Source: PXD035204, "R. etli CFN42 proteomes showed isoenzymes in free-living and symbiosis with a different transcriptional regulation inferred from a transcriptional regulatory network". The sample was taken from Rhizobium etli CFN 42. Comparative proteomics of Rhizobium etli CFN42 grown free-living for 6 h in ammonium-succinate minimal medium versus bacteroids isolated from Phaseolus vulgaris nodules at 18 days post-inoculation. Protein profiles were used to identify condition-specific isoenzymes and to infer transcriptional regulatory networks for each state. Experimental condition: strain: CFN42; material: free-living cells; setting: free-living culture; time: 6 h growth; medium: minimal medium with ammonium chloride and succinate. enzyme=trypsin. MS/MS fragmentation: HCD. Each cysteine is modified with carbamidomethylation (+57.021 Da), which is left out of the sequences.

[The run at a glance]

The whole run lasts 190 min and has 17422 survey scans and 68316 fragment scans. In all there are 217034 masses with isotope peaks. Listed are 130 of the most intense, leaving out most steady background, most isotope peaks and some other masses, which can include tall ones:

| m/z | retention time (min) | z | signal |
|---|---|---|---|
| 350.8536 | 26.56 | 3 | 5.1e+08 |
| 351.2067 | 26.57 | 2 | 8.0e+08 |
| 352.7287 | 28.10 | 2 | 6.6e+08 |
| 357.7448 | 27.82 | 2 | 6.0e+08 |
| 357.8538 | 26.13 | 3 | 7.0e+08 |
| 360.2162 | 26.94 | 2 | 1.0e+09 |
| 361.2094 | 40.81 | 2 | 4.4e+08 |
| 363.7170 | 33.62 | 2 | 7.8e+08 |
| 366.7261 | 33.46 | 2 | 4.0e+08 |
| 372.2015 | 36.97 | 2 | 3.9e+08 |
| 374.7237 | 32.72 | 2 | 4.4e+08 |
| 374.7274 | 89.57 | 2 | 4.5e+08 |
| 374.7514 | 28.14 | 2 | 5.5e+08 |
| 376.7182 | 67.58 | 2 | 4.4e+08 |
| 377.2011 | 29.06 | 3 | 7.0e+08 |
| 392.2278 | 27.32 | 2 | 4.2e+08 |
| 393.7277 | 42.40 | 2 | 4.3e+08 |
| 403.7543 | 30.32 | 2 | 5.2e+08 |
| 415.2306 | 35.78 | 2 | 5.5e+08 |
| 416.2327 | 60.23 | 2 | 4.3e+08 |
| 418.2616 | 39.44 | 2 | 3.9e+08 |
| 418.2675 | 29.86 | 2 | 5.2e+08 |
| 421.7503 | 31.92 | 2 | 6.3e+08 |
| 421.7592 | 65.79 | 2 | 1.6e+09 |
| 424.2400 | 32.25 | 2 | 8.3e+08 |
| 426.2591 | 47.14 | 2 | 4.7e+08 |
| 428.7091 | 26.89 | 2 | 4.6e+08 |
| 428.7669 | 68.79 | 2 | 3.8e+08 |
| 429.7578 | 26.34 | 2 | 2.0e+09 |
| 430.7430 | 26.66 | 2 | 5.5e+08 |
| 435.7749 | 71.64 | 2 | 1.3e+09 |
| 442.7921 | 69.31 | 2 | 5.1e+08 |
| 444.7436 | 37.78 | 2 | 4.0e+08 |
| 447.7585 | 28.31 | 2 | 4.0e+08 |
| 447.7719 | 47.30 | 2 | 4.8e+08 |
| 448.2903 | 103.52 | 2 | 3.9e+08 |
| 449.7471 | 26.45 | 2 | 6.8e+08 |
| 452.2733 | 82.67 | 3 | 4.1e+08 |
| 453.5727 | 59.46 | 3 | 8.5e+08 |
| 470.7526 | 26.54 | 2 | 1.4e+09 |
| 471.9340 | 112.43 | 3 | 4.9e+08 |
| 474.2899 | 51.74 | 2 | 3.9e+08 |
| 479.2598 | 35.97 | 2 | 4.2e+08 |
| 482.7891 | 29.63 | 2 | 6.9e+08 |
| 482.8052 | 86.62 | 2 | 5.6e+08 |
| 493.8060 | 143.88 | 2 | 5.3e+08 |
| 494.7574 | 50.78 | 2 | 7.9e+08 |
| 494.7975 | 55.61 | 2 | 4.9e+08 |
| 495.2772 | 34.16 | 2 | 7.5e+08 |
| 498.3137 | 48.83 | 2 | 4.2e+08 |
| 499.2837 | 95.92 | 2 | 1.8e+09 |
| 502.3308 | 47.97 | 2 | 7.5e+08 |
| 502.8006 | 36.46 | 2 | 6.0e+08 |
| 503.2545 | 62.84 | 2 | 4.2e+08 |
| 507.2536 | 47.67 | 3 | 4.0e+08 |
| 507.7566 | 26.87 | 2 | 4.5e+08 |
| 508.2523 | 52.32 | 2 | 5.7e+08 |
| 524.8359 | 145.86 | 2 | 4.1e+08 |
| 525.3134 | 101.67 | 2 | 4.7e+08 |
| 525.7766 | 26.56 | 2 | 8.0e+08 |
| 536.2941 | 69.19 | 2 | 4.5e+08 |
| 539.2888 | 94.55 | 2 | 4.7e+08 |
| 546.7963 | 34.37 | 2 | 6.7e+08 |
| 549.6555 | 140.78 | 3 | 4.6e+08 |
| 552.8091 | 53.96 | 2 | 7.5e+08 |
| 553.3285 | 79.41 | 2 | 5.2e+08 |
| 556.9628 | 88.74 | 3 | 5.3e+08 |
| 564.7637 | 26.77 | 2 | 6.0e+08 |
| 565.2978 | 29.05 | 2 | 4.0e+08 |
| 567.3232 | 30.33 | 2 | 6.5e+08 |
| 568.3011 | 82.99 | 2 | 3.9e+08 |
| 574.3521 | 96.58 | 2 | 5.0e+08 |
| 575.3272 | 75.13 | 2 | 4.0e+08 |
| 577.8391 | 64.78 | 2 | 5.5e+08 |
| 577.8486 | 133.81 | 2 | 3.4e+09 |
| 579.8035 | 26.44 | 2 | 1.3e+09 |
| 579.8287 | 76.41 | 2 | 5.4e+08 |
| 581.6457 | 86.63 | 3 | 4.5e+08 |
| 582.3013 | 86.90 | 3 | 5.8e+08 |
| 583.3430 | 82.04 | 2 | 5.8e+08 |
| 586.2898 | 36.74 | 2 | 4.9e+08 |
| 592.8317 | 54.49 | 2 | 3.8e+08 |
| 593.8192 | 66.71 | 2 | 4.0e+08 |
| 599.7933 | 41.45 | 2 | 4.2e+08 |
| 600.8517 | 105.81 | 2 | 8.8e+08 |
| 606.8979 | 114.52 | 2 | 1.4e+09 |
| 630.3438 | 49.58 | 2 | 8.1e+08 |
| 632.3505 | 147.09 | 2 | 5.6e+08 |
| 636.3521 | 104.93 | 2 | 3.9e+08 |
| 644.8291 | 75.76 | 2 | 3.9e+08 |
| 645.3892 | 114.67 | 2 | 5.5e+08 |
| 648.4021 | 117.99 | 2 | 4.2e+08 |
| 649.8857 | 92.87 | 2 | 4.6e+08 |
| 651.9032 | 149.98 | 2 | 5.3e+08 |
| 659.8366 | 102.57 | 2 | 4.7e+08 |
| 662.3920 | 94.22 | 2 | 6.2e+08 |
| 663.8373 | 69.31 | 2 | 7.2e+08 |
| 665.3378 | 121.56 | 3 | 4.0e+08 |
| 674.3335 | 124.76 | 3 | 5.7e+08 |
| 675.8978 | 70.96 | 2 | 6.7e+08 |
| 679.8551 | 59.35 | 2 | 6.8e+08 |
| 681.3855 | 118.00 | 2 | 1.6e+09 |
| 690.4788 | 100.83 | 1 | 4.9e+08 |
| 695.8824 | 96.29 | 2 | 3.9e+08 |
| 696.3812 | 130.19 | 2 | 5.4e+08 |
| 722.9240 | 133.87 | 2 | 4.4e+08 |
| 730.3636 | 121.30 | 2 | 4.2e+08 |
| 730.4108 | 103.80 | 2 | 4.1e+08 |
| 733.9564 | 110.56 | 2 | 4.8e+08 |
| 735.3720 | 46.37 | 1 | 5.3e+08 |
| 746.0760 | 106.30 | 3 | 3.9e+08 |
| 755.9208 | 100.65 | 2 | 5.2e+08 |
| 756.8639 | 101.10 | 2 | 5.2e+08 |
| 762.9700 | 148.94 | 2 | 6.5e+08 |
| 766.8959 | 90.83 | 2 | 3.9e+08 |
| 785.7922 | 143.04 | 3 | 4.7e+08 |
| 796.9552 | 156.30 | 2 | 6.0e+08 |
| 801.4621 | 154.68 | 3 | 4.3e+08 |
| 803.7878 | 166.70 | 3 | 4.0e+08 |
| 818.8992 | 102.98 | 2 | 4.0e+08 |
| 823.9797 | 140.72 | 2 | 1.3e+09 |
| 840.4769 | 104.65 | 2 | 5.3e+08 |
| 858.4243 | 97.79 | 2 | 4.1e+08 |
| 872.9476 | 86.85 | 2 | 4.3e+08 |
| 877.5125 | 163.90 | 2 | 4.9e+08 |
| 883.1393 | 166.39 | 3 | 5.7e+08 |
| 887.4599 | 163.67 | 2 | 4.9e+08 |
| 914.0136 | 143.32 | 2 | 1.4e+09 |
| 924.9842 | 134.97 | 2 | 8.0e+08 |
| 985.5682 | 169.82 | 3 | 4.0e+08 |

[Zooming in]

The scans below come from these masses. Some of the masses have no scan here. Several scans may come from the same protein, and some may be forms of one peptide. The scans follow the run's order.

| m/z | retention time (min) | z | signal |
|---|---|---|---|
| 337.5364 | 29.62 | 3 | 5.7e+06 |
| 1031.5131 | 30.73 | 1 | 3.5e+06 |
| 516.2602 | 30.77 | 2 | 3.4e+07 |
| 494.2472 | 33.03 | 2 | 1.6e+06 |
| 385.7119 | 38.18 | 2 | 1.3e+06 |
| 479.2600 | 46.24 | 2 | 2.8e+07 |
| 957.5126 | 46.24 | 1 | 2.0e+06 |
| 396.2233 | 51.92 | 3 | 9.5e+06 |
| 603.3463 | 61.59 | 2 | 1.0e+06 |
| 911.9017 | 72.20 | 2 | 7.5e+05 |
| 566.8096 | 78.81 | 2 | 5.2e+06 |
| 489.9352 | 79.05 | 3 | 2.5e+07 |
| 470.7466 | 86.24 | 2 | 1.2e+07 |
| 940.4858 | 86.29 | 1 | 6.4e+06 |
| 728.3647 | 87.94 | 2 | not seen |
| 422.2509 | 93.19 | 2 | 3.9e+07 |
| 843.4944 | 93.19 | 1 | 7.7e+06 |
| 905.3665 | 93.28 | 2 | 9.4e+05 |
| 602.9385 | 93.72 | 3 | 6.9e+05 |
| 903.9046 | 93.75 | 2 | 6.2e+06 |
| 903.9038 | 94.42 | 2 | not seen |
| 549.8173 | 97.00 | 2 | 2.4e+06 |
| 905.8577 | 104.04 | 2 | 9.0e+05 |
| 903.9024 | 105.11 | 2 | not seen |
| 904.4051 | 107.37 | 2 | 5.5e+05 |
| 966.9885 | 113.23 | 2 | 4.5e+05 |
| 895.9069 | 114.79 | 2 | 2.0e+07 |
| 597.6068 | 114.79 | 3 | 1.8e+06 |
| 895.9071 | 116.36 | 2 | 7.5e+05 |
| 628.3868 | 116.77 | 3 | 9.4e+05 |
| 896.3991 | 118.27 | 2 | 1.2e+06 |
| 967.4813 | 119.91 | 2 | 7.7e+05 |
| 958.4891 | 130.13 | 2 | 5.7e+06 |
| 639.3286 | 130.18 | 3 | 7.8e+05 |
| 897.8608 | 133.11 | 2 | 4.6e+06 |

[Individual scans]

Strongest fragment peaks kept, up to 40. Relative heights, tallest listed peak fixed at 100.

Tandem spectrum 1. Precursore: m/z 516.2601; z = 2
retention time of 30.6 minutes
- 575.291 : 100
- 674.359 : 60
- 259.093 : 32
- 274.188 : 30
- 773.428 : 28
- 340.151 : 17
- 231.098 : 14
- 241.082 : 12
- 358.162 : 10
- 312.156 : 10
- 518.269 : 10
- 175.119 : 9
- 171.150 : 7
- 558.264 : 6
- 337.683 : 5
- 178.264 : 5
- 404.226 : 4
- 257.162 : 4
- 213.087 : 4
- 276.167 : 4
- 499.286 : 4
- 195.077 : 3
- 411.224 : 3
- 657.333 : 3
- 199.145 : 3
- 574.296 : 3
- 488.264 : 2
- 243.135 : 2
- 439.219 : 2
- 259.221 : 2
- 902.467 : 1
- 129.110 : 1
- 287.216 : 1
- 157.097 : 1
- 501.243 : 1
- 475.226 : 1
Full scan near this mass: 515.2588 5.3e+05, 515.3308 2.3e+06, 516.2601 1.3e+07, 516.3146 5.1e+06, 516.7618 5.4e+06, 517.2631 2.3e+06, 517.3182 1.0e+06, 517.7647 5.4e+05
Candidate: EEVVGNQTR
How sure: firm, 99%
Also possible: none in contention
Protein: Protein RecA (recA, Q2K7T3)
Marked peaks:
- y1, 175.119
- y2, 276.167
- y3, 404.226
- y4, 518.269
- y5, 575.291
- y6, 674.359
- y6++, 337.683
- y7, 773.428
- y8, 902.467
- b2, 259.093
- b3, 358.162
- y4-NH3, 501.243
- y5-NH3, 558.264
- y6-NH3, 657.333
- b2-H2O, 241.082
- b3-H2O, 340.151
- b4-H2O, 439.219
- a2, 231.098
- internal-VG, 157.097
- internal-VV-CO, 171.150
- internal-VV, 199.145

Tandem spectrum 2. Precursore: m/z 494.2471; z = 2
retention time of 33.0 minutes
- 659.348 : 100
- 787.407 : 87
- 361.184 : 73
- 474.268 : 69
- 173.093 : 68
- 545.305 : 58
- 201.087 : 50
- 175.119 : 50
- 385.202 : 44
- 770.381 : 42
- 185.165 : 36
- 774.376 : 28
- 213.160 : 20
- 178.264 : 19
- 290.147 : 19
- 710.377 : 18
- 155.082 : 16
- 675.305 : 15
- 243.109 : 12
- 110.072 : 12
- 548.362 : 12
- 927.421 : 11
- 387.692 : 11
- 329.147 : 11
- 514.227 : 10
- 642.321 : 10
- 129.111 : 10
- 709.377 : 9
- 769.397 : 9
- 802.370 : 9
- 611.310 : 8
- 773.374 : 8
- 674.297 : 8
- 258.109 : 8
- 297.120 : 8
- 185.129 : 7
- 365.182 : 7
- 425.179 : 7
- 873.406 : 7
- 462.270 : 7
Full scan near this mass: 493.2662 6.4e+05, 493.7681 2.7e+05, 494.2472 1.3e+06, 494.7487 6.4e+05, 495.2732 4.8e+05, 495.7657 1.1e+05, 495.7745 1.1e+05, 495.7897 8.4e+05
Candidate: AEQNALADR
How sure: firm, 99%
Also possible: none in contention
Protein: Probable sugar ABC transporter, ATP-binding protein (RHE_CH02086, Q2K8G6)
Marked peaks:
- y1, 175.119
- y2, 290.147
- y3, 361.184
- y4, 474.268
- y5, 545.305
- y6, 659.348
- y7, 787.407
- b2, 201.087
- b3, 329.147
- b5, 514.227
- y6-NH3, 642.321
- y7-H2O, 769.397
- y7-NH3, 770.381
- y7-H2O++, 385.202
- b4-H2O, 425.179
- a2, 173.093
- internal-AL, 185.129
- internal-QN, 243.109
- internal-EQ, 258.109

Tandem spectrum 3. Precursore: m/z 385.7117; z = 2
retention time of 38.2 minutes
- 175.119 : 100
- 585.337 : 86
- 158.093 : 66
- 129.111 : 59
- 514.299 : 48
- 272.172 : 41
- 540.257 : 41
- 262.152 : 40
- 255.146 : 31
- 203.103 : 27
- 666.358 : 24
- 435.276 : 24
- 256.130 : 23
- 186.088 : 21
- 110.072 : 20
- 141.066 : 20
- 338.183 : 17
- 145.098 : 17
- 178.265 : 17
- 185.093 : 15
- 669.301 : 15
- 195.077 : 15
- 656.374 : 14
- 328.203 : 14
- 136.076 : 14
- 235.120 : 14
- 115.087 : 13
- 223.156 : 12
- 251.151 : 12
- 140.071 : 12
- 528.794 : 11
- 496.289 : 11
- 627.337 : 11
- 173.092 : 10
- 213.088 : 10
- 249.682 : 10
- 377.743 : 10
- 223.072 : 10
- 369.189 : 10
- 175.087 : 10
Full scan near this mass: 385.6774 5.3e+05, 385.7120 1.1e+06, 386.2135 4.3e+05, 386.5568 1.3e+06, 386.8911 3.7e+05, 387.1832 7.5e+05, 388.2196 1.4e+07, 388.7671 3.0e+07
Candidate: NAAELPR
How sure: firm, 99%
Also possible: none in contention
Protein: Probable sugar ABC transporter, ATP-binding protein (RHE_CH02086, Q2K8G6)
Marked peaks:
- y1, 175.119
- y2, 272.172
- y4, 514.299
- y5, 585.337
- y6, 656.374
- b2, 186.088
- y2-NH3, 255.146
- y4-H2O, 496.289
- a2, 158.093

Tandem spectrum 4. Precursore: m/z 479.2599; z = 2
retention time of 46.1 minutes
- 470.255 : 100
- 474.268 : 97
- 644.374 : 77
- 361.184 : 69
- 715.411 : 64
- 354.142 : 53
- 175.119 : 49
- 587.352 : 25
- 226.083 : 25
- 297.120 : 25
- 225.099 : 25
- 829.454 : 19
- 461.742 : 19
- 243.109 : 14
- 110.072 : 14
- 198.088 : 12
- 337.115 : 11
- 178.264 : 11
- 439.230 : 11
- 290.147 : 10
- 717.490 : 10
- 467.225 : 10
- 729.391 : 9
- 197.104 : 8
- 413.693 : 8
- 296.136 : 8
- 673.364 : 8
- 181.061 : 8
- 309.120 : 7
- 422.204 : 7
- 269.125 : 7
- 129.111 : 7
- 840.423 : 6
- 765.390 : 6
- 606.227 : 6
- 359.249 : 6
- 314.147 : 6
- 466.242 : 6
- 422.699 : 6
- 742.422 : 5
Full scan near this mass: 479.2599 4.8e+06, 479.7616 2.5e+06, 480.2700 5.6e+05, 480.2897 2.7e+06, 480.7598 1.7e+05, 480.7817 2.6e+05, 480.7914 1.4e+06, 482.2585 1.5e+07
Candidate: QNAGLIADR
How sure: firm, 99%
Also possible: none in contention
Protein: Protein RecA (recA, Q2K7T3)
Marked peaks:
- y1, 175.119
- y2, 290.147
- y3, 361.184
- y4, 474.268
- y5, 587.352
- y6, 644.374
- y7, 715.411
- y8, 829.454
- b2, 243.109
- b3, 314.147
- b2-H2O, 225.099
- b2-NH3, 226.083
- b3-H2O, 296.136
- b3-NH3, 297.120
- b4-NH3, 354.142
- b5-H2O, 466.242
- b5-NH3, 467.225
- b8-H2O, 765.390
- precursor-H2O++, 470.255

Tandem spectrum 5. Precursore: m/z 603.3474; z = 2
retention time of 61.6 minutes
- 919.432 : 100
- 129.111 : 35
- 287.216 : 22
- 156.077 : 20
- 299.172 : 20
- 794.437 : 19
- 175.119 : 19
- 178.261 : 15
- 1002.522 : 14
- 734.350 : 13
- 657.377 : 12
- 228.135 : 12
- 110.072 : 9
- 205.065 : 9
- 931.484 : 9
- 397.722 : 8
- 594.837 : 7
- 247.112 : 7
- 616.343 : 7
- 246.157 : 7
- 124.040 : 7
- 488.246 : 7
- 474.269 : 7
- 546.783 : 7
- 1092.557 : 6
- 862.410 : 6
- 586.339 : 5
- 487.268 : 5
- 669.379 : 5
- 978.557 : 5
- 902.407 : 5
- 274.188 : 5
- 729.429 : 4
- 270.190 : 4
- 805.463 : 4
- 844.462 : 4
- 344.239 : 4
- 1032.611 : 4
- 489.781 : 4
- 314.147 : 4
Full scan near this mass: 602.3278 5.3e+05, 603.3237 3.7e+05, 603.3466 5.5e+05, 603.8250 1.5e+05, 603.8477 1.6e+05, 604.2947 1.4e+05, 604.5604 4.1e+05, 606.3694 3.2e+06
Candidate: unassigned

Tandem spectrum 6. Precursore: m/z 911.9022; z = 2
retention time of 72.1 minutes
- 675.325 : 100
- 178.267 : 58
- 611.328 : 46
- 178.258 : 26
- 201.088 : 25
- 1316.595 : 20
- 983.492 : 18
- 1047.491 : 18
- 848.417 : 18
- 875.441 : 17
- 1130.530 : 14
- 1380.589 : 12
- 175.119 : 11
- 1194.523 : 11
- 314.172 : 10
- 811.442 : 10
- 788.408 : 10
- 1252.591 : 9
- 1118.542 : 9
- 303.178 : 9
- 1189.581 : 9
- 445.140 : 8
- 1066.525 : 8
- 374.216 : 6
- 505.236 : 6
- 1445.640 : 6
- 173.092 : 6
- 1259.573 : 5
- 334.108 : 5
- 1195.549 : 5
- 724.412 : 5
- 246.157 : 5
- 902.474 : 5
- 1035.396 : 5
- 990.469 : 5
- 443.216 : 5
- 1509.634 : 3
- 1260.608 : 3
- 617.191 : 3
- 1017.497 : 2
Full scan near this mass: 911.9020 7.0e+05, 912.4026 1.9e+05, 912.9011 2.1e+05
Candidate: AEIEGEM(ox)GDSLPGM(ox)QAR
How sure: firm, 98%
Also possible: none in contention
Protein: Protein RecA (recA, Q2K7T3)
Marked peaks:
- y1, 175.119
- y2, 246.157
- y3, 374.216
- y6, 675.325
- y7, 788.408
- y8, 875.441
- y9, 990.469
- y10, 1047.491
- y11, 1194.523
- y13, 1380.589
- y14, 1509.634
- b2, 201.088
- b3, 314.172
- b4, 443.216
- b10, 1035.396
- y6-CH4SO, 611.328
- y7-CH4SO, 724.412
- y8-CH4SO, 811.442
- y10-CH4SO, 983.492
- y11-CH4SO, 1130.530
- y12-CH4SO, 1259.573
- y13-CH4SO, 1316.595
- y14-CH4SO, 1445.640
- a2, 173.092
- internal-GEM(ox), 334.108

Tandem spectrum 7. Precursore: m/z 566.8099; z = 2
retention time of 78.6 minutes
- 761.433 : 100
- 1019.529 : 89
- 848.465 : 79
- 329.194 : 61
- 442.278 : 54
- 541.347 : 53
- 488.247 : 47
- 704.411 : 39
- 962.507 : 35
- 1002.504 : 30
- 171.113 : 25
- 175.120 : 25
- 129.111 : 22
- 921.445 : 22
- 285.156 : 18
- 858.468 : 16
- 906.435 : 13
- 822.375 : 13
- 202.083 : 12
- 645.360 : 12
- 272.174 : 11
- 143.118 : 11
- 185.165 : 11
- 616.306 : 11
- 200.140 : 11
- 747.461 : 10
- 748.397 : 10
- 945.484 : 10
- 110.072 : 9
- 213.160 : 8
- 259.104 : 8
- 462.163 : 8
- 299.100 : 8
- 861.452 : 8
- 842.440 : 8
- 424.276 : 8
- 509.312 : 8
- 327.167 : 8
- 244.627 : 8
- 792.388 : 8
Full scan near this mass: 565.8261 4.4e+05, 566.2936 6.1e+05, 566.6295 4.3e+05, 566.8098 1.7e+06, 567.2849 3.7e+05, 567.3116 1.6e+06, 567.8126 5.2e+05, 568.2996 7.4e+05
Candidate: LGNSGYVLGPR
How sure: firm, 99%
Also possible: none in contention
Protein: Hypothetical conserved protein (RHE_PE00283, Q2K0S2)
Marked peaks:
- y1, 175.120
- y2, 272.174
- y3, 329.194
- y4, 442.278
- y5, 541.347
- y6, 704.411
- y7, 761.433
- y8, 848.465
- y9, 962.507
- y10, 1019.529
- b2, 171.113
- b3, 285.156
- b9, 861.452
- y9-NH3, 945.484
- y10-NH3, 1002.504
- a2, 143.118
- internal-VL-CO, 185.165
- internal-NS, 202.083
- internal-VL, 213.160
- internal-GNS, 259.104

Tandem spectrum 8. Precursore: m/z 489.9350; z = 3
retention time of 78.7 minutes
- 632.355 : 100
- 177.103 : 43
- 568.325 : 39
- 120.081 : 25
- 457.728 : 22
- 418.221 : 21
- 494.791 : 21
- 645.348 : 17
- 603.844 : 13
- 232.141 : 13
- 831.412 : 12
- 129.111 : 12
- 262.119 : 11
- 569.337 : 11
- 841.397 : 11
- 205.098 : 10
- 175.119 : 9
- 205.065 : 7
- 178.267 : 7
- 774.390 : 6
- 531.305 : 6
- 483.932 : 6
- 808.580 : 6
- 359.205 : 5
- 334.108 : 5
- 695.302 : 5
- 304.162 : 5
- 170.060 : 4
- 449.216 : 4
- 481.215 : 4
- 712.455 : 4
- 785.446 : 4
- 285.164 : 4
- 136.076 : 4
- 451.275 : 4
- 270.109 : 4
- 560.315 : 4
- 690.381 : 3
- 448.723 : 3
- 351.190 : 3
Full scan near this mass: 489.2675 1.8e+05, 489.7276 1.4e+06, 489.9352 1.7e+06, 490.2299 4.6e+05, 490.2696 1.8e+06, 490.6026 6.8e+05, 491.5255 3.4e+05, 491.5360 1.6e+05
Candidate: unknown

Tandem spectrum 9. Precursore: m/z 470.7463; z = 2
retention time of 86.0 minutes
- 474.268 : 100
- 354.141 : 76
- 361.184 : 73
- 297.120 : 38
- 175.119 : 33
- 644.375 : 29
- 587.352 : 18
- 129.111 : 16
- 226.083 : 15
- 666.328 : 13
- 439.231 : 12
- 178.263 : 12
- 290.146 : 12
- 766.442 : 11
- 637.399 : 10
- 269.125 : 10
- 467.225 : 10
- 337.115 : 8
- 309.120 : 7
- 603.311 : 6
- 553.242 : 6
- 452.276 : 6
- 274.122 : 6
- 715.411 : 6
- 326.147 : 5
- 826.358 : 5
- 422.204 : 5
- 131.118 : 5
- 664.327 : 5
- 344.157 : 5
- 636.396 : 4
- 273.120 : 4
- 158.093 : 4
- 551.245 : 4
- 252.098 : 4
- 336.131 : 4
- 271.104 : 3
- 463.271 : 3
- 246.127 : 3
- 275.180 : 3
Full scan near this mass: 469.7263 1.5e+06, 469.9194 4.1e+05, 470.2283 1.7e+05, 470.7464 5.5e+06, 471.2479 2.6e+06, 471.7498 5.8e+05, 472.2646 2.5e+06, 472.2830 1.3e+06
Relative to scan 4, this peptide measures about 17.03 Da lighter. Shared peaks include scan 4's y1, y2, y3, y4, y5, y6 and y7. Moved by the same mass: that scan's b2 to 226.083, b3 to 297.120.
Candidate: (pyro)-QNAGLIADR
How sure: firm, 99%
Also possible: none in contention
Protein: Protein RecA (recA, Q2K7T3)
Marked peaks:
- y1, 175.119
- y2, 290.146
- y3, 361.184
- y4, 474.268
- y5, 587.352
- y6, 644.375
- y7, 715.411
- b2, 226.083
- b3, 297.120
- b4, 354.141
- b5, 467.225
- y1-NH3, 158.093
- y2-NH3, 273.120
- y3-NH3, 344.157
- b4-H2O, 336.131
- b4-NH3, 337.115
- a3, 269.125
- a4, 326.147
- a5, 439.231

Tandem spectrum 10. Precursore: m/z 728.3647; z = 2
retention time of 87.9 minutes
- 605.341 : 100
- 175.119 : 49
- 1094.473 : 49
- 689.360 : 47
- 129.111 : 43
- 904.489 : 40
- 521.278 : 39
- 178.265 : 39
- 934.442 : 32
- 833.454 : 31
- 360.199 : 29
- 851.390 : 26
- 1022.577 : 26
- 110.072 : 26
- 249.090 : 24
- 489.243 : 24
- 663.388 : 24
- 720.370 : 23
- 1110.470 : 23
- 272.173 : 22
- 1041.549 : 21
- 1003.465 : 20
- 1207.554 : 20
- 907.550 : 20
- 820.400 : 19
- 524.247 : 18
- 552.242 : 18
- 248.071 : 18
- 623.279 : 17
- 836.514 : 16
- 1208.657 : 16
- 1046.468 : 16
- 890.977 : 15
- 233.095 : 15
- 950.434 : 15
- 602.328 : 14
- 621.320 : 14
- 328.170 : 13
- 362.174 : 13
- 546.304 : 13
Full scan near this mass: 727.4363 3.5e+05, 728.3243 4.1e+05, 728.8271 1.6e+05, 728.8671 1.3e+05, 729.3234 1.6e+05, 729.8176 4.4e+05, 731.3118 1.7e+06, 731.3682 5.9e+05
Candidate: VDAEHALDPVYAR
How sure: firm, 99%
Also possible: none in contention
Protein: Protein RecA (recA, Q2K7T3)
Marked peaks:
- y1, 175.119
- y5, 605.341
- y6, 720.370
- y7, 833.454
- y8, 904.489
- y9, 1041.549
- y9++, 521.278
- y11++, 621.320
- b5, 552.242
- b6, 623.279
- b8, 851.390
- a5, 524.247
- H immonium, 110.072

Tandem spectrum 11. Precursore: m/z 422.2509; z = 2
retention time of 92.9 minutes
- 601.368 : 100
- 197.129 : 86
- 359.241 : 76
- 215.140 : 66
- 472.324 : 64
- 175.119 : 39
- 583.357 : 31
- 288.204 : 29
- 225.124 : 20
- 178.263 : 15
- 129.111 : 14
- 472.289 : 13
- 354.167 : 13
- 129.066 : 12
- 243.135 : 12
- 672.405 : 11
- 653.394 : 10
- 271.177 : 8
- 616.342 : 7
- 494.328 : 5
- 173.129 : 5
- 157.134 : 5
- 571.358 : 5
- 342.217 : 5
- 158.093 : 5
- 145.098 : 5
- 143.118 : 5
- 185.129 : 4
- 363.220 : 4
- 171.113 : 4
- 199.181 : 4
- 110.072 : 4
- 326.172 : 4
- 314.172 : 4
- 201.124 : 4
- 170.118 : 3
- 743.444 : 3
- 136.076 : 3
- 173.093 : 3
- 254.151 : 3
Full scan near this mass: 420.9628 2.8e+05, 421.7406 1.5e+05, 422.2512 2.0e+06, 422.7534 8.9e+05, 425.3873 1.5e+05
Candidate: EIELALR
How sure: firm, 99%
Also possible: none in contention
Protein: Protein RecA (recA, Q2K7T3)
Marked peaks:
- y1, 175.119
- y2, 288.204
- y3, 359.241
- y4, 472.324
- y5, 601.368
- b2, 243.135
- y1-NH3, 158.093
- y2-NH3, 271.177
- y3-NH3, 342.217
- y5-H2O, 583.357
- b2-H2O, 225.124
- b3-H2O, 354.167
- a2, 215.140
- internal-LA-CO, 157.134
- internal-LA, 185.129
- internal-ELA, 314.172

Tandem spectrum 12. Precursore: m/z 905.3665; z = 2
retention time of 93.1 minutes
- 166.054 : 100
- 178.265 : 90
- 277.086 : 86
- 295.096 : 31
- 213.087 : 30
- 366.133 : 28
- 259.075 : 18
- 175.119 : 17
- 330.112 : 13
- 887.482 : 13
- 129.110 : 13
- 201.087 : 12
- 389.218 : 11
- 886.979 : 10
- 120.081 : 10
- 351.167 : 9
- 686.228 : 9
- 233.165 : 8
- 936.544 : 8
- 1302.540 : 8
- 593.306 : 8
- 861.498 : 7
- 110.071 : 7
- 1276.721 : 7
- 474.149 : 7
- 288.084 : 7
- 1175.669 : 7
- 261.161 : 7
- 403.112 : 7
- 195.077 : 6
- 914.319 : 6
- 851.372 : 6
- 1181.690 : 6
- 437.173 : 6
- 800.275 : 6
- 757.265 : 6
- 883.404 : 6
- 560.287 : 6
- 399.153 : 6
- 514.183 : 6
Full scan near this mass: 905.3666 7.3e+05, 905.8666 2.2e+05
Candidate: FLQNGGPDADDGDAAAEM(ox)
How sure: good, 90%
Also possible: none in contention
Protein: Protein RecA (recA, Q2K7T3)
Marked peaks:
- y1, 166.054
- y2, 295.096
- y3, 366.133
- y4, 437.173
- b2, 261.161
- b3, 389.218
- b5, 560.287
- b13, 1302.540
- y2-H2O, 277.086
- b9-NH3, 883.404
- a2, 233.165
- internal-AE, 201.087
- internal-PD, 213.087
- internal-DDG, 288.084
- internal-PDAD, 399.153
- internal-DDGD, 403.112
- internal-PDADD, 514.183
- F immonium, 120.081

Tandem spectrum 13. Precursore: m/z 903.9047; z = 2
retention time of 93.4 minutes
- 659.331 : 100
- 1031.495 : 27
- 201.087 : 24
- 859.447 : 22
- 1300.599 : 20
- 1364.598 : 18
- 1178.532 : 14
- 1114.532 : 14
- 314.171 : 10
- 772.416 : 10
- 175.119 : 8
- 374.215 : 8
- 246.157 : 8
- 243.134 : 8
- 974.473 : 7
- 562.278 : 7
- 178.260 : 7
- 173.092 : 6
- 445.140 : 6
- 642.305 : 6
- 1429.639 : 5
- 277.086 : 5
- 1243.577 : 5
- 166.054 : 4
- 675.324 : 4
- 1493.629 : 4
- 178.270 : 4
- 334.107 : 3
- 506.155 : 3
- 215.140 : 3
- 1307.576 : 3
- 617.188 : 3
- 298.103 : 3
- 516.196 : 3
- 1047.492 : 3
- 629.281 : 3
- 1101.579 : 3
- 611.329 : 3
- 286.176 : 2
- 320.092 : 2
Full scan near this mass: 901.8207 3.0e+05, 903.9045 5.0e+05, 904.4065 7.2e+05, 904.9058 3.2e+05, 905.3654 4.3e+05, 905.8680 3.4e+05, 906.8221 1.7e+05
Compared with scan 6, the neutral mass is about 15.99 Da lighter. Recurring here: scan 6's b2, b3, y1, y2 and y3. Moved by the same mass: that scan's y6 to 659.331, y7 to 772.416, y8 to 859.447, y9 to 974.473, y10 to 1031.495.
Candidate: AEIEGEM(ox)GDSLPGMQAR
How sure: firm, 99%
Also possible: none in contention
Protein: Protein RecA (recA, Q2K7T3)
Marked peaks:
- y1, 175.119
- y2, 246.157
- y3, 374.215
- y5, 562.278
- y6, 659.331
- y7, 772.416
- y8, 859.447
- y9, 974.473
- y10, 1031.495
- y11, 1178.532
- y12, 1307.576
- y13, 1364.598
- y14, 1493.629
- b2, 201.087
- b3, 314.171
- b6, 629.281
- y6-NH3, 642.305
- y11-CH4SO, 1114.532
- y12-CH4SO, 1243.577
- y13-CH4SO, 1300.599
- y14-CH4SO, 1429.639
- a2, 173.092
- a3, 286.176
- internal-EI-CO, 215.140
- internal-EI, 243.134
- internal-EM(ox), 277.086
- internal-M(ox)GD, 320.092
- internal-GEM(ox), 334.107

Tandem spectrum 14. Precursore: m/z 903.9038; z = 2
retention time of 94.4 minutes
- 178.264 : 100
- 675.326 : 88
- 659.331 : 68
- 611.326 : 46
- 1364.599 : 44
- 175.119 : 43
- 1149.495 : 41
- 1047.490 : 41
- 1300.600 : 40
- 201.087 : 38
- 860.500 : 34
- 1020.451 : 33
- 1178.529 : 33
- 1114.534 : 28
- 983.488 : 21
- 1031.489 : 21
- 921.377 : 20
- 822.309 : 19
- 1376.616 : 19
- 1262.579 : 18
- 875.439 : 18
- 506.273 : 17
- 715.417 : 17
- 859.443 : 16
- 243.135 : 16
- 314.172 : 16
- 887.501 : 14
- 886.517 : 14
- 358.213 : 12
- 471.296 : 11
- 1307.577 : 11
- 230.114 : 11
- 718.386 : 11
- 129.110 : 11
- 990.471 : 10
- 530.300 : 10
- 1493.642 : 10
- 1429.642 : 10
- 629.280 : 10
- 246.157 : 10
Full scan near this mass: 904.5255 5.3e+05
Same precursor as scan 13. A modification may sit on another residue here, which would move the fragments between the two sites. The peaks in common include scan 13's b3, b6, y1, y2, y11, y12, y13 and y14.
Candidate: AEIEGEMGDSLPGM(ox)QAR
How sure: firm, 98%
Also possible: none in contention
Protein: Protein RecA (recA, Q2K7T3)
Marked peaks:
- y1, 175.119
- y2, 246.157
- y6, 675.326
- y8, 875.439
- y9, 990.471
- y10, 1047.490
- y11, 1178.529
- y12, 1307.577
- y13, 1364.599
- y14, 1493.642
- b2, 201.087
- b3, 314.172
- b6, 629.280
- y6-CH4SO, 611.326
- y10-CH4SO, 983.488
- y11-CH4SO, 1114.534
- y13-CH4SO, 1300.600
- y14-CH4SO, 1429.642

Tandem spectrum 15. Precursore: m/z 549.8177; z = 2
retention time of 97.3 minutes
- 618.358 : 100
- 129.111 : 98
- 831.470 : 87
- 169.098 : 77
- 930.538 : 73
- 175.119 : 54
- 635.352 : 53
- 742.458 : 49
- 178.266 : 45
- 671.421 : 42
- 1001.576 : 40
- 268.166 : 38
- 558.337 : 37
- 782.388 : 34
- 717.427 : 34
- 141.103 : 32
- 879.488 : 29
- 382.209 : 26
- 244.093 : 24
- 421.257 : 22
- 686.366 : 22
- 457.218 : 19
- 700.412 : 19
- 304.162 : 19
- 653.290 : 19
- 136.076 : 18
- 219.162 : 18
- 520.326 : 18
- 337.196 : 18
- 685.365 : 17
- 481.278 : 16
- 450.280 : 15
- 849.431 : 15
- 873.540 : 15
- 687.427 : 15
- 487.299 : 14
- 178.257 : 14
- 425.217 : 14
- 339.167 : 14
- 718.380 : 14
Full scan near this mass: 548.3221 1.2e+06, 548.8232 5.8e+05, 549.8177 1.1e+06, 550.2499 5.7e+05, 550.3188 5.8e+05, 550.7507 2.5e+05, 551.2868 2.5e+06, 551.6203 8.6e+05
Candidate: ENIALALQAR
How sure: firm, 98%
Also possible: none in contention
Protein: Probable sugar ABC transporter, ATP-binding protein (RHE_CH02086, Q2K8G6)
Marked peaks:
- y1, 175.119
- y4, 487.299
- y5, 558.337
- y6, 671.421
- y7, 742.458
- b2, 244.093
- b3-H2O, 339.167
Likely also present: PAVNVGLSVSR, charge 2, m/z 549.82; its peaks: b2 169.098, b3 268.166, b4 382.209, b5 481.278, y6 618.358, y7 717.427, y8 831.470, y9 930.538, y10 1001.576

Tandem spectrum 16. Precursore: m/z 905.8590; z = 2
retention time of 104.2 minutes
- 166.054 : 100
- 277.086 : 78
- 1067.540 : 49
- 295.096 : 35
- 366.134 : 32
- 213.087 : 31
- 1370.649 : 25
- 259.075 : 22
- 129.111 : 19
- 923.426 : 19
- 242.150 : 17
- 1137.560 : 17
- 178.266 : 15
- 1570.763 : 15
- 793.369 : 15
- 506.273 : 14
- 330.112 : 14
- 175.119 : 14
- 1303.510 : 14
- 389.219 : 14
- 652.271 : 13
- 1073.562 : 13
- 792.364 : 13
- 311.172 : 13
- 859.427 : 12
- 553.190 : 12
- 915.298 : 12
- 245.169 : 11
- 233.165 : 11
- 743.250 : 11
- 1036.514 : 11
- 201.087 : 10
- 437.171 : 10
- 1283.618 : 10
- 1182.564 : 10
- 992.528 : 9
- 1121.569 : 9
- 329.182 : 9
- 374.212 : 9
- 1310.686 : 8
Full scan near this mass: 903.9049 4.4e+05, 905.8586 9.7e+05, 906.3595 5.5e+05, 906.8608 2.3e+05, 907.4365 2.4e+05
Relative to scan 12, the neutral mass is about 0.99 Da heavier. Recurring here: that scan's b3, y1, y2, y3 and y4. Shifted by that mass: that scan's b13 to 1303.510.
Candidate: FLQN(deam)GGPDADDGDAAAEM(ox)
How sure: fair, 75%
Also possible: something unlisted (speculative, 25%)
Protein: Protein RecA (recA, Q2K7T3), if the peptide is right
Marked peaks:
- y1, 166.054
- y2, 295.096
- y3, 366.134
- y4, 437.171
- b3, 389.219
- b13, 1303.510
- y2-H2O, 277.086
- a2, 233.165

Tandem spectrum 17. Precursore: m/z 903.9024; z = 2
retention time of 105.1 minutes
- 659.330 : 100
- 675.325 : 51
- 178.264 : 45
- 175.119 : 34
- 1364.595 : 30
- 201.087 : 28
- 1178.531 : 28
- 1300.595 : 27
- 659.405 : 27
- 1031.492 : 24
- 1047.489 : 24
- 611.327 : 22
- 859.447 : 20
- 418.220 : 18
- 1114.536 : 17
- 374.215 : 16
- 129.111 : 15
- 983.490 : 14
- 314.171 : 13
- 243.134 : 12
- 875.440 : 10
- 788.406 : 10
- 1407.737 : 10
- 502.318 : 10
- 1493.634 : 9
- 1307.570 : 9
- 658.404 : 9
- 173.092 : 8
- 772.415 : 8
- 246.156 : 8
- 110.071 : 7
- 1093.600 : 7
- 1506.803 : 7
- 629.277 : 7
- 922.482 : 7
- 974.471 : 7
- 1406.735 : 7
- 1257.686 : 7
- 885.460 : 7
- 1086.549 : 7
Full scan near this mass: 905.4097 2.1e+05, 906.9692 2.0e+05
The same precursor as scan 14, but 11 min later. A modification may sit on another residue here, which would move the fragments between the two sites. Recurring here: scan 14's b3, b6, y1, y2, y11, y12, y13 and y14.
Candidate: AEIEGEM(ox)GDSLPGMQAR
How sure: firm, 98%
Also possible: none in contention
Protein: Protein RecA (recA, Q2K7T3)
Marked peaks:
- y1, 175.119
- y2, 246.156
- y3, 374.215
- y6, 659.330
- y7, 772.415
- y8, 859.447
- y9, 974.471
- y10, 1031.492
- y11, 1178.531
- y12, 1307.570
- y13, 1364.595
- y14, 1493.634
- b2, 201.087
- b3, 314.171
- b6, 629.277
- y11-CH4SO, 1114.536
- y13-CH4SO, 1300.595
- a2, 173.092
- internal-EI, 243.134

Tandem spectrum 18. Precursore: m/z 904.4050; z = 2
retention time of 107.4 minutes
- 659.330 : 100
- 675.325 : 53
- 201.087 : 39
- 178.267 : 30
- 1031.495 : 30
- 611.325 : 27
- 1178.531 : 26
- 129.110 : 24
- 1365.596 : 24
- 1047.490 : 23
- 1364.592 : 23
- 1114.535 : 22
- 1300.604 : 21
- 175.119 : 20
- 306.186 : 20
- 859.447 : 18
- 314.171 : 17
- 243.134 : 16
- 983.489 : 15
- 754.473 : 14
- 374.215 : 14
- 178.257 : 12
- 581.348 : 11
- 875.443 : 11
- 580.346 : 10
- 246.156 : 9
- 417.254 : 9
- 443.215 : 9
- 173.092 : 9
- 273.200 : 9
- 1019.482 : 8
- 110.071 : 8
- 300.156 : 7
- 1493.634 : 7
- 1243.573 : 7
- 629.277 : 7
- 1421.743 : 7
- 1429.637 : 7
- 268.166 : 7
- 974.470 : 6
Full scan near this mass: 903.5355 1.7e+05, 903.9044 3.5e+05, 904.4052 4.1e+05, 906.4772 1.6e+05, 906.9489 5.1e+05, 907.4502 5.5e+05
Candidate: AEIEGEM(ox)GDSLPGMQAR with an M+1 precursor
How sure: firm, 98%
Also possible: none in contention
Protein: Protein RecA (recA, Q2K7T3)
Marked peaks:
- y1, 175.119
- y2, 246.156
- y3, 374.215
- y6, 659.330
- y8, 859.447
- y9, 974.470
- y10, 1031.495
- y11, 1178.531
- y13, 1364.592
- y14, 1493.634
- b2, 201.087
- b3, 314.171
- b4, 443.215
- b6, 629.277
- y11-CH4SO, 1114.535
- y12-CH4SO, 1243.573
- y13-CH4SO, 1300.604
- y14-CH4SO, 1429.637
- a2, 173.092
- internal-EI, 243.134
- internal-LPG, 268.166
- internal-IEG, 300.156
- y13 isotope, 1365.596

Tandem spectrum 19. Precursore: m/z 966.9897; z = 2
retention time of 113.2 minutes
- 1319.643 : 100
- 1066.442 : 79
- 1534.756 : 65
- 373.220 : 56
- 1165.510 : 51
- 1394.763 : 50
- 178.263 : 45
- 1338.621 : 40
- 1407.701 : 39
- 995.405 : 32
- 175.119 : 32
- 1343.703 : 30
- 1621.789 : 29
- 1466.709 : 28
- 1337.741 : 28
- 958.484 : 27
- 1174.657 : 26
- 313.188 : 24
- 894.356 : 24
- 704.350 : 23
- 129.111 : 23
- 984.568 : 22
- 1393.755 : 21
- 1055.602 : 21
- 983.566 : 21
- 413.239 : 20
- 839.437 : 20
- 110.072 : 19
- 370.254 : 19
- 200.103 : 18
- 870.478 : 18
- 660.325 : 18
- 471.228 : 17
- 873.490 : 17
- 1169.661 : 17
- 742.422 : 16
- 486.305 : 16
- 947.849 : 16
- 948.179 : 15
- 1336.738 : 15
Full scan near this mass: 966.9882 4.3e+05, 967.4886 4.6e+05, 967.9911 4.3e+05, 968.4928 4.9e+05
Candidate: EVYM(ox)GPANALQQQLPTR with an M+1 precursor
How sure: firm, 99%
Also possible: none in contention
Protein: Sugar ABC transporter, substrate-binding protein (RHE_PF00565, Q2JY83)
Marked peaks:
- y1, 175.119
- y3, 373.220
- y4, 486.305
- y6, 742.422
- y7, 870.478
- y8, 983.566
- y12, 1336.738
- y13, 1393.755
- y8 isotope, 984.568
- y12 isotope, 1337.741
- y13 isotope, 1394.763

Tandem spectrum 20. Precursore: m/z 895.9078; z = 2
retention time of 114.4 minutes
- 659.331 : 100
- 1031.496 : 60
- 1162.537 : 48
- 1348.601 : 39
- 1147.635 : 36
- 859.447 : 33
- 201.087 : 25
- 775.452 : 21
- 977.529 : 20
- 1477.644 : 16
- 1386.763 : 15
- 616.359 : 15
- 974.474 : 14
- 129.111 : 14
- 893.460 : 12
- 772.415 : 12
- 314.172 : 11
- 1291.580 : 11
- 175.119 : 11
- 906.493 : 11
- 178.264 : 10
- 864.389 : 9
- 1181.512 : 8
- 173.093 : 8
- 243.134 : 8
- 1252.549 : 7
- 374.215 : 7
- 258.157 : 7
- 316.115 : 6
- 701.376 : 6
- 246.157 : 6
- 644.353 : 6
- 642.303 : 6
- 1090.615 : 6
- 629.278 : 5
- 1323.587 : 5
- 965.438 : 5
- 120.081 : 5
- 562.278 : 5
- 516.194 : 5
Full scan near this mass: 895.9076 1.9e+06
Compared with scan 17, this peptide measures about 15.99 Da lighter. Recurring here: that scan's y1, y2, y3, y6, y7, y8, y9 and y10. Moved by the same mass: that scan's y11 to 1162.537, y12 to 1291.580, y13 to 1348.601, y14 to 1477.644.
Candidate: AEIEGEMGDSLPGMQAR
How sure: firm, 99%
Also possible: none in contention
Protein: Protein RecA (recA, Q2K7T3)
Marked peaks:
- y1, 175.119
- y2, 246.157
- y3, 374.215
- y5, 562.278
- y6, 659.331
- y7, 772.415
- y8, 859.447
- y9, 974.474
- y10, 1031.496
- y11, 1162.537
- y12, 1291.580
- y13, 1348.601
- y14, 1477.644
- b2, 201.087
- b3, 314.172
- b6, 629.278
- y6-NH3, 642.303
- a2, 173.093
- internal-EI, 243.134
- internal-EGE, 316.115

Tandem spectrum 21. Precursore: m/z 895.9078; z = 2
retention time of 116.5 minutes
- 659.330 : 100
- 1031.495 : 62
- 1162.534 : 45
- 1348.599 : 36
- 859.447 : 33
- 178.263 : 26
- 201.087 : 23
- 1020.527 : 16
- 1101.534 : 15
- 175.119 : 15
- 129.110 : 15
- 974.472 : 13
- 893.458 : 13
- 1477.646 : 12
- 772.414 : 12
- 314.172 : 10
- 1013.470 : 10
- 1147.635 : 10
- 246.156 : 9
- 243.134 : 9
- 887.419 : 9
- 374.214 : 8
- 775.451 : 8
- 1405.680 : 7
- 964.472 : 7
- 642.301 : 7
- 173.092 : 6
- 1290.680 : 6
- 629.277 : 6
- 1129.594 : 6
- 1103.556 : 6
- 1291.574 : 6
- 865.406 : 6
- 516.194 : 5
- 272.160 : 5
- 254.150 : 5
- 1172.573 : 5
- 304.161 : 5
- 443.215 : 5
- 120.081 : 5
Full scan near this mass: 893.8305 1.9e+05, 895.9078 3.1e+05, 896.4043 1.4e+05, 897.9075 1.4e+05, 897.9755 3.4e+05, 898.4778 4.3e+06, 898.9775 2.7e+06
Same precursor as scan 20, but 2 min later. Recurring here: scan 20's y7, y8, y9, y10, y11, y12, y13 and y14.
Candidate: AEIEGEMGDSLPGMQAR
How sure: firm, 99%
Also possible: none in contention
Protein: Protein RecA (recA, Q2K7T3)
Marked peaks:
- y1, 175.119
- y2, 246.156
- y3, 374.214
- y6, 659.330
- y7, 772.414
- y8, 859.447
- y9, 974.472
- y10, 1031.495
- y11, 1162.534
- y12, 1291.574
- y13, 1348.599
- y14, 1477.646
- b2, 201.087
- b3, 314.172
- b4, 443.215
- b6, 629.277
- y6-NH3, 642.301
- a2, 173.092
- internal-EI, 243.134

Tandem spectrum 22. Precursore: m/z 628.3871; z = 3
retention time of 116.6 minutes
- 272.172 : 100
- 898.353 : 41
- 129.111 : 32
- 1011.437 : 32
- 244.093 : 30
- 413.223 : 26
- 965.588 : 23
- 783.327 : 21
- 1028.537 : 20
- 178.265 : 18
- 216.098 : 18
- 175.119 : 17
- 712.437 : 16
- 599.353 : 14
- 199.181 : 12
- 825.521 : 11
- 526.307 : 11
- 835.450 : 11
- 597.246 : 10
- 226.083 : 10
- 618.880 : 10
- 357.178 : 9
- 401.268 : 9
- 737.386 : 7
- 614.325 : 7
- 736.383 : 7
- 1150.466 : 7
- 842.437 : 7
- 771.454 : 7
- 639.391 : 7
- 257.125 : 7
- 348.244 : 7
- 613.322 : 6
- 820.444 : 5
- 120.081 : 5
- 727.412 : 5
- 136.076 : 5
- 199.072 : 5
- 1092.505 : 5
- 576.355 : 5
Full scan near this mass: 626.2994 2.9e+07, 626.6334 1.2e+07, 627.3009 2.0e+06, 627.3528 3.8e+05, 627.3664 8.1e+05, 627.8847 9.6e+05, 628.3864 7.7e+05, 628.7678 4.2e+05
Candidate: no peptide assigned

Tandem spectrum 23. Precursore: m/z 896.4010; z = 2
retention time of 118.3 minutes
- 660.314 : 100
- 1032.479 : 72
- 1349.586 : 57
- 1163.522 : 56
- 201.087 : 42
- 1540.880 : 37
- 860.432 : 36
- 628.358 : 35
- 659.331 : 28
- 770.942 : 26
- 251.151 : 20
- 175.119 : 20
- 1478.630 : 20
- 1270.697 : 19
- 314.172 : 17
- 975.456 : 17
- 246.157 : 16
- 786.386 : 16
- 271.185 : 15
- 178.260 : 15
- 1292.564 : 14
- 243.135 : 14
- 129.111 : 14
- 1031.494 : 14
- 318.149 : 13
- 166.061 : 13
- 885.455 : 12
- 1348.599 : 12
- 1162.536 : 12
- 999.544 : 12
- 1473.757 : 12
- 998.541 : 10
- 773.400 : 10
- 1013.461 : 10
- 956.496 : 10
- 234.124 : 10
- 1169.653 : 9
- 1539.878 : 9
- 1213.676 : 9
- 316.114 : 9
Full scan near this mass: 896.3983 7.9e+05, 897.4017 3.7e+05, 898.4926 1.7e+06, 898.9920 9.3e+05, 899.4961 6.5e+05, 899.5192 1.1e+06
Compared with scan 20, this peptide measures about 0.99 Da heavier. The peaks in common include that scan's b2, b3, y1 and y2. Shifted by that mass: scan 20's y6 to 660.314, y7 to 773.400, y8 to 860.432, y9 to 975.456, y10 to 1032.479.
Candidate: AEIEGEMGDSLPGMQ(deam)AR
How sure: good, 95%
Also possible: none in contention
Protein: Protein RecA (recA, Q2K7T3)
Marked peaks:
- y1, 175.119
- y2, 246.157
- y6, 660.314
- y7, 773.400
- y8, 860.432
- y9, 975.456
- y10, 1032.479
- y11, 1163.522
- y12, 1292.564
- y13, 1349.586
- y14, 1478.630
- b2, 201.087
- b3, 314.172
- internal-EI, 243.135
- internal-EGE, 316.114

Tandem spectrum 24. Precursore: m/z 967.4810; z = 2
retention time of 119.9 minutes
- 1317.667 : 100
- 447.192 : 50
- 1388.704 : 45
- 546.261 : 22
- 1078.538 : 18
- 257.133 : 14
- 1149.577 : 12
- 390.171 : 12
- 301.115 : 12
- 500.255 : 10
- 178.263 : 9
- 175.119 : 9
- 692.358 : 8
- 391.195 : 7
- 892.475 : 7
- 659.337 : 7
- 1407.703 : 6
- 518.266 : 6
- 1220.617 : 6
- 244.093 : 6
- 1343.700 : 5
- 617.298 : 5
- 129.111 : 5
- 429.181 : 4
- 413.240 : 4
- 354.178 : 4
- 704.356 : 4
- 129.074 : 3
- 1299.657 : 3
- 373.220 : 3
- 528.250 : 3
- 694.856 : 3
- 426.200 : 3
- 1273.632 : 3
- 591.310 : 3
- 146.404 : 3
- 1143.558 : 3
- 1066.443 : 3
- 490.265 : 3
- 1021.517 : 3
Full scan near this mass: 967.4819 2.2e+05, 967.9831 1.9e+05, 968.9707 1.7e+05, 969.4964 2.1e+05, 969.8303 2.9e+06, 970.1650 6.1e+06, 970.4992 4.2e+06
Candidate: unidentified

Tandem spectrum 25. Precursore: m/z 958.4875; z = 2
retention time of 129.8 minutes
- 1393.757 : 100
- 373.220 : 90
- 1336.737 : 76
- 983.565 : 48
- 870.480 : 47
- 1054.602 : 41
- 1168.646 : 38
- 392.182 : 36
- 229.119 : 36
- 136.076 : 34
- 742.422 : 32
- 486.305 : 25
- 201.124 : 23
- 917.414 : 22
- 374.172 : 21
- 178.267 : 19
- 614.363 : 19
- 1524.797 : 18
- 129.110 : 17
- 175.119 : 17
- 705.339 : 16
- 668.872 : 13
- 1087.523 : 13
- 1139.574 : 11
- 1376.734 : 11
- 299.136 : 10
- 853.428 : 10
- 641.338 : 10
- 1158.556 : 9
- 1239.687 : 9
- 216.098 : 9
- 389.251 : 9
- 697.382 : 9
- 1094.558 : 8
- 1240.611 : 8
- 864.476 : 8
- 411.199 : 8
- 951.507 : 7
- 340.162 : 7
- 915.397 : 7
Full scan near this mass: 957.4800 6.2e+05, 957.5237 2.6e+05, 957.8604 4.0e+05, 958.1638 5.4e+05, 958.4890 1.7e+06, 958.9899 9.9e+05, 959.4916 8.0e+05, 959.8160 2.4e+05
Candidate: EVYMGPANALQQQLPTR
How sure: firm, 99%
Also possible: none in contention
Protein: Sugar ABC transporter, substrate-binding protein (RHE_PF00565, Q2JY83)
Marked peaks:
- y1, 175.119
- y3, 373.220
- y4, 486.305
- y5, 614.363
- y6, 742.422
- y7, 870.480
- y8, 983.565
- y9, 1054.602
- y10, 1168.646
- y11, 1239.687
- y12, 1336.737
- y12++, 668.872
- y13, 1393.757
- y13++, 697.382
- y14, 1524.797
- b2, 229.119
- b3, 392.182
- y13-NH3, 1376.734
- b3-H2O, 374.172
- b9-H2O, 915.397
- a2, 201.124
- internal-GPAN, 340.162
- Y immonium, 136.076

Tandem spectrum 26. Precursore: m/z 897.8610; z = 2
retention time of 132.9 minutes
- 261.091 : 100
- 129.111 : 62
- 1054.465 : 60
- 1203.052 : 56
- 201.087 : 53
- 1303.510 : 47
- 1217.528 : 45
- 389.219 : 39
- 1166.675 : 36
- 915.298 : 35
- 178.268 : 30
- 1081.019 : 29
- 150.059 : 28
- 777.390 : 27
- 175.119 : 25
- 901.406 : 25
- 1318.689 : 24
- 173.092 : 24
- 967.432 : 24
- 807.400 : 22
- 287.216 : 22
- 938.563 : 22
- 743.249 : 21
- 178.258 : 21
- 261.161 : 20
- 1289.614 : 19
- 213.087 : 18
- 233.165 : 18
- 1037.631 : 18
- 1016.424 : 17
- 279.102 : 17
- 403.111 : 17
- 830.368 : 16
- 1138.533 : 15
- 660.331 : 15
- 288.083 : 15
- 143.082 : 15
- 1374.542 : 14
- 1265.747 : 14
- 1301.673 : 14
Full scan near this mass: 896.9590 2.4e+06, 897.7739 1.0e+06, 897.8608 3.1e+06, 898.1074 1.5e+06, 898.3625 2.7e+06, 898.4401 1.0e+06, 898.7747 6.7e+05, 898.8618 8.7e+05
Candidate: FLQN(deam)GGPDADDGDAAAEM
How sure: good, 90%
Also possible: none in contention
Protein: Protein RecA (recA, Q2K7T3)
Marked peaks:
- y1, 150.059
- y2, 279.102
- b2, 261.161
- b3, 389.219
- b8, 830.368
- b9, 901.406
- b13, 1303.510
- b14, 1374.542
- y2-H2O, 261.091
- a2, 233.165
- internal-DDG, 288.083
- internal-DDGD, 403.111

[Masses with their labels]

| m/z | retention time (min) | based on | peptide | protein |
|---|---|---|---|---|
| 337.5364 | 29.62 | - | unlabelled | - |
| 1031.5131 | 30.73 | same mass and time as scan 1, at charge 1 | EEVVGNQTR | recA |
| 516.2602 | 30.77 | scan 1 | EEVVGNQTR | recA |
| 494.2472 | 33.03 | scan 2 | AEQNALADR | Probable sugar ABC transporter, ATP-binding protein (Q2K8G6) |
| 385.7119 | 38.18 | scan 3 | NAAELPR | Probable sugar ABC transporter, ATP-binding protein (Q2K8G6) |
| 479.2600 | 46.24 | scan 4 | QNAGLIADR | recA |
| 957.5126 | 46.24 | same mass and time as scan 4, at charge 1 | QNAGLIADR | recA |
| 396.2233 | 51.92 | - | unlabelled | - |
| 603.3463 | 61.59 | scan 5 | unlabelled | - |
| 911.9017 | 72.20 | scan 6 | AEIEGEM(ox)GDSLPGM(ox)QAR | recA |
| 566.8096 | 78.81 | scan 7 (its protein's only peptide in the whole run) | LGNSGYVLGPR | Hypothetical conserved protein (Q2K0S2) (rests on one peptide) |
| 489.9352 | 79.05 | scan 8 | unlabelled | - |
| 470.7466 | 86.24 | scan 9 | (pyro)-QNAGLIADR | recA |
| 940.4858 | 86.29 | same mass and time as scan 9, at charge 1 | (pyro)-QNAGLIADR | recA |
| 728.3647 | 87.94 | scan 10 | VDAEHALDPVYAR | recA |
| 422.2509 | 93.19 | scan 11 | EIELALR | recA |
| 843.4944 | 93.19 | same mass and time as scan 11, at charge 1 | EIELALR | recA |
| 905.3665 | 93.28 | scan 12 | FLQNGGPDADDGDAAAEM(ox) | recA |
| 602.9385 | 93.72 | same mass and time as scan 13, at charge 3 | AEIEGEM(ox)GDSLPGMQAR | recA |
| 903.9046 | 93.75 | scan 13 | AEIEGEM(ox)GDSLPGMQAR | recA |
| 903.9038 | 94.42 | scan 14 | AEIEGEMGDSLPGM(ox)QAR | recA |
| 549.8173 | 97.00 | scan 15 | ENIALALQAR | Probable sugar ABC transporter, ATP-binding protein (Q2K8G6) |
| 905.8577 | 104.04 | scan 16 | FLQN(deam)GGPDADDGDAAAEM(ox) (uncertain) | recA, if the peptide is right |
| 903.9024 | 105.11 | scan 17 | AEIEGEM(ox)GDSLPGMQAR | recA |
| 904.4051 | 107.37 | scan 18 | AEIEGEM(ox)GDSLPGMQAR with an M+1 precursor | recA |
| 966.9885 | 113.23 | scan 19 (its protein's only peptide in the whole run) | EVYM(ox)GPANALQQQLPTR with an M+1 precursor | Sugar ABC transporter, substrate-binding protein (Q2JY83) (rests on one peptide) |
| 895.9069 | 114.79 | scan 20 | AEIEGEMGDSLPGMQAR | recA |
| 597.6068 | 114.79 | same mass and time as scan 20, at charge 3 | AEIEGEMGDSLPGMQAR | recA |
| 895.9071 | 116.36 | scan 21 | AEIEGEMGDSLPGMQAR | recA |
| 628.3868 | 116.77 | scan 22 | unlabelled | - |
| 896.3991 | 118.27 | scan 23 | AEIEGEMGDSLPGMQ(deam)AR | recA |
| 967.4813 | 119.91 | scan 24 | unlabelled | - |
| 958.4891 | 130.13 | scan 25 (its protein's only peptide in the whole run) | EVYMGPANALQQQLPTR | Sugar ABC transporter, substrate-binding protein (Q2JY83) (rests on one peptide) |
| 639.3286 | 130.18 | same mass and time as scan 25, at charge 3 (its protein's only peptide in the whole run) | EVYMGPANALQQQLPTR | Sugar ABC transporter, substrate-binding protein (Q2JY83) (rests on one peptide) |
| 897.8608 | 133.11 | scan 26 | FLQN(deam)GGPDADDGDAAAEM | recA |

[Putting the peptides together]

- Scans 1, 4, 6, 9, 10, 11, 12, 13, 14, 17, 18, 20, 21, 23 and 26: 6 peptides of Protein RecA (recA, Q2K7T3). These scans cover residues 104-116, 164-180, 246-254 and 329-362 of its 362 residues. Scan 16 may belong here too.
- Scans 2, 3 and 15: 3 peptides of Probable sugar ABC transporter, ATP-binding protein (RHE_CH02086, Q2K8G6). These scans cover residues 227-233, 356-365 and 375-383 of its 507 residues.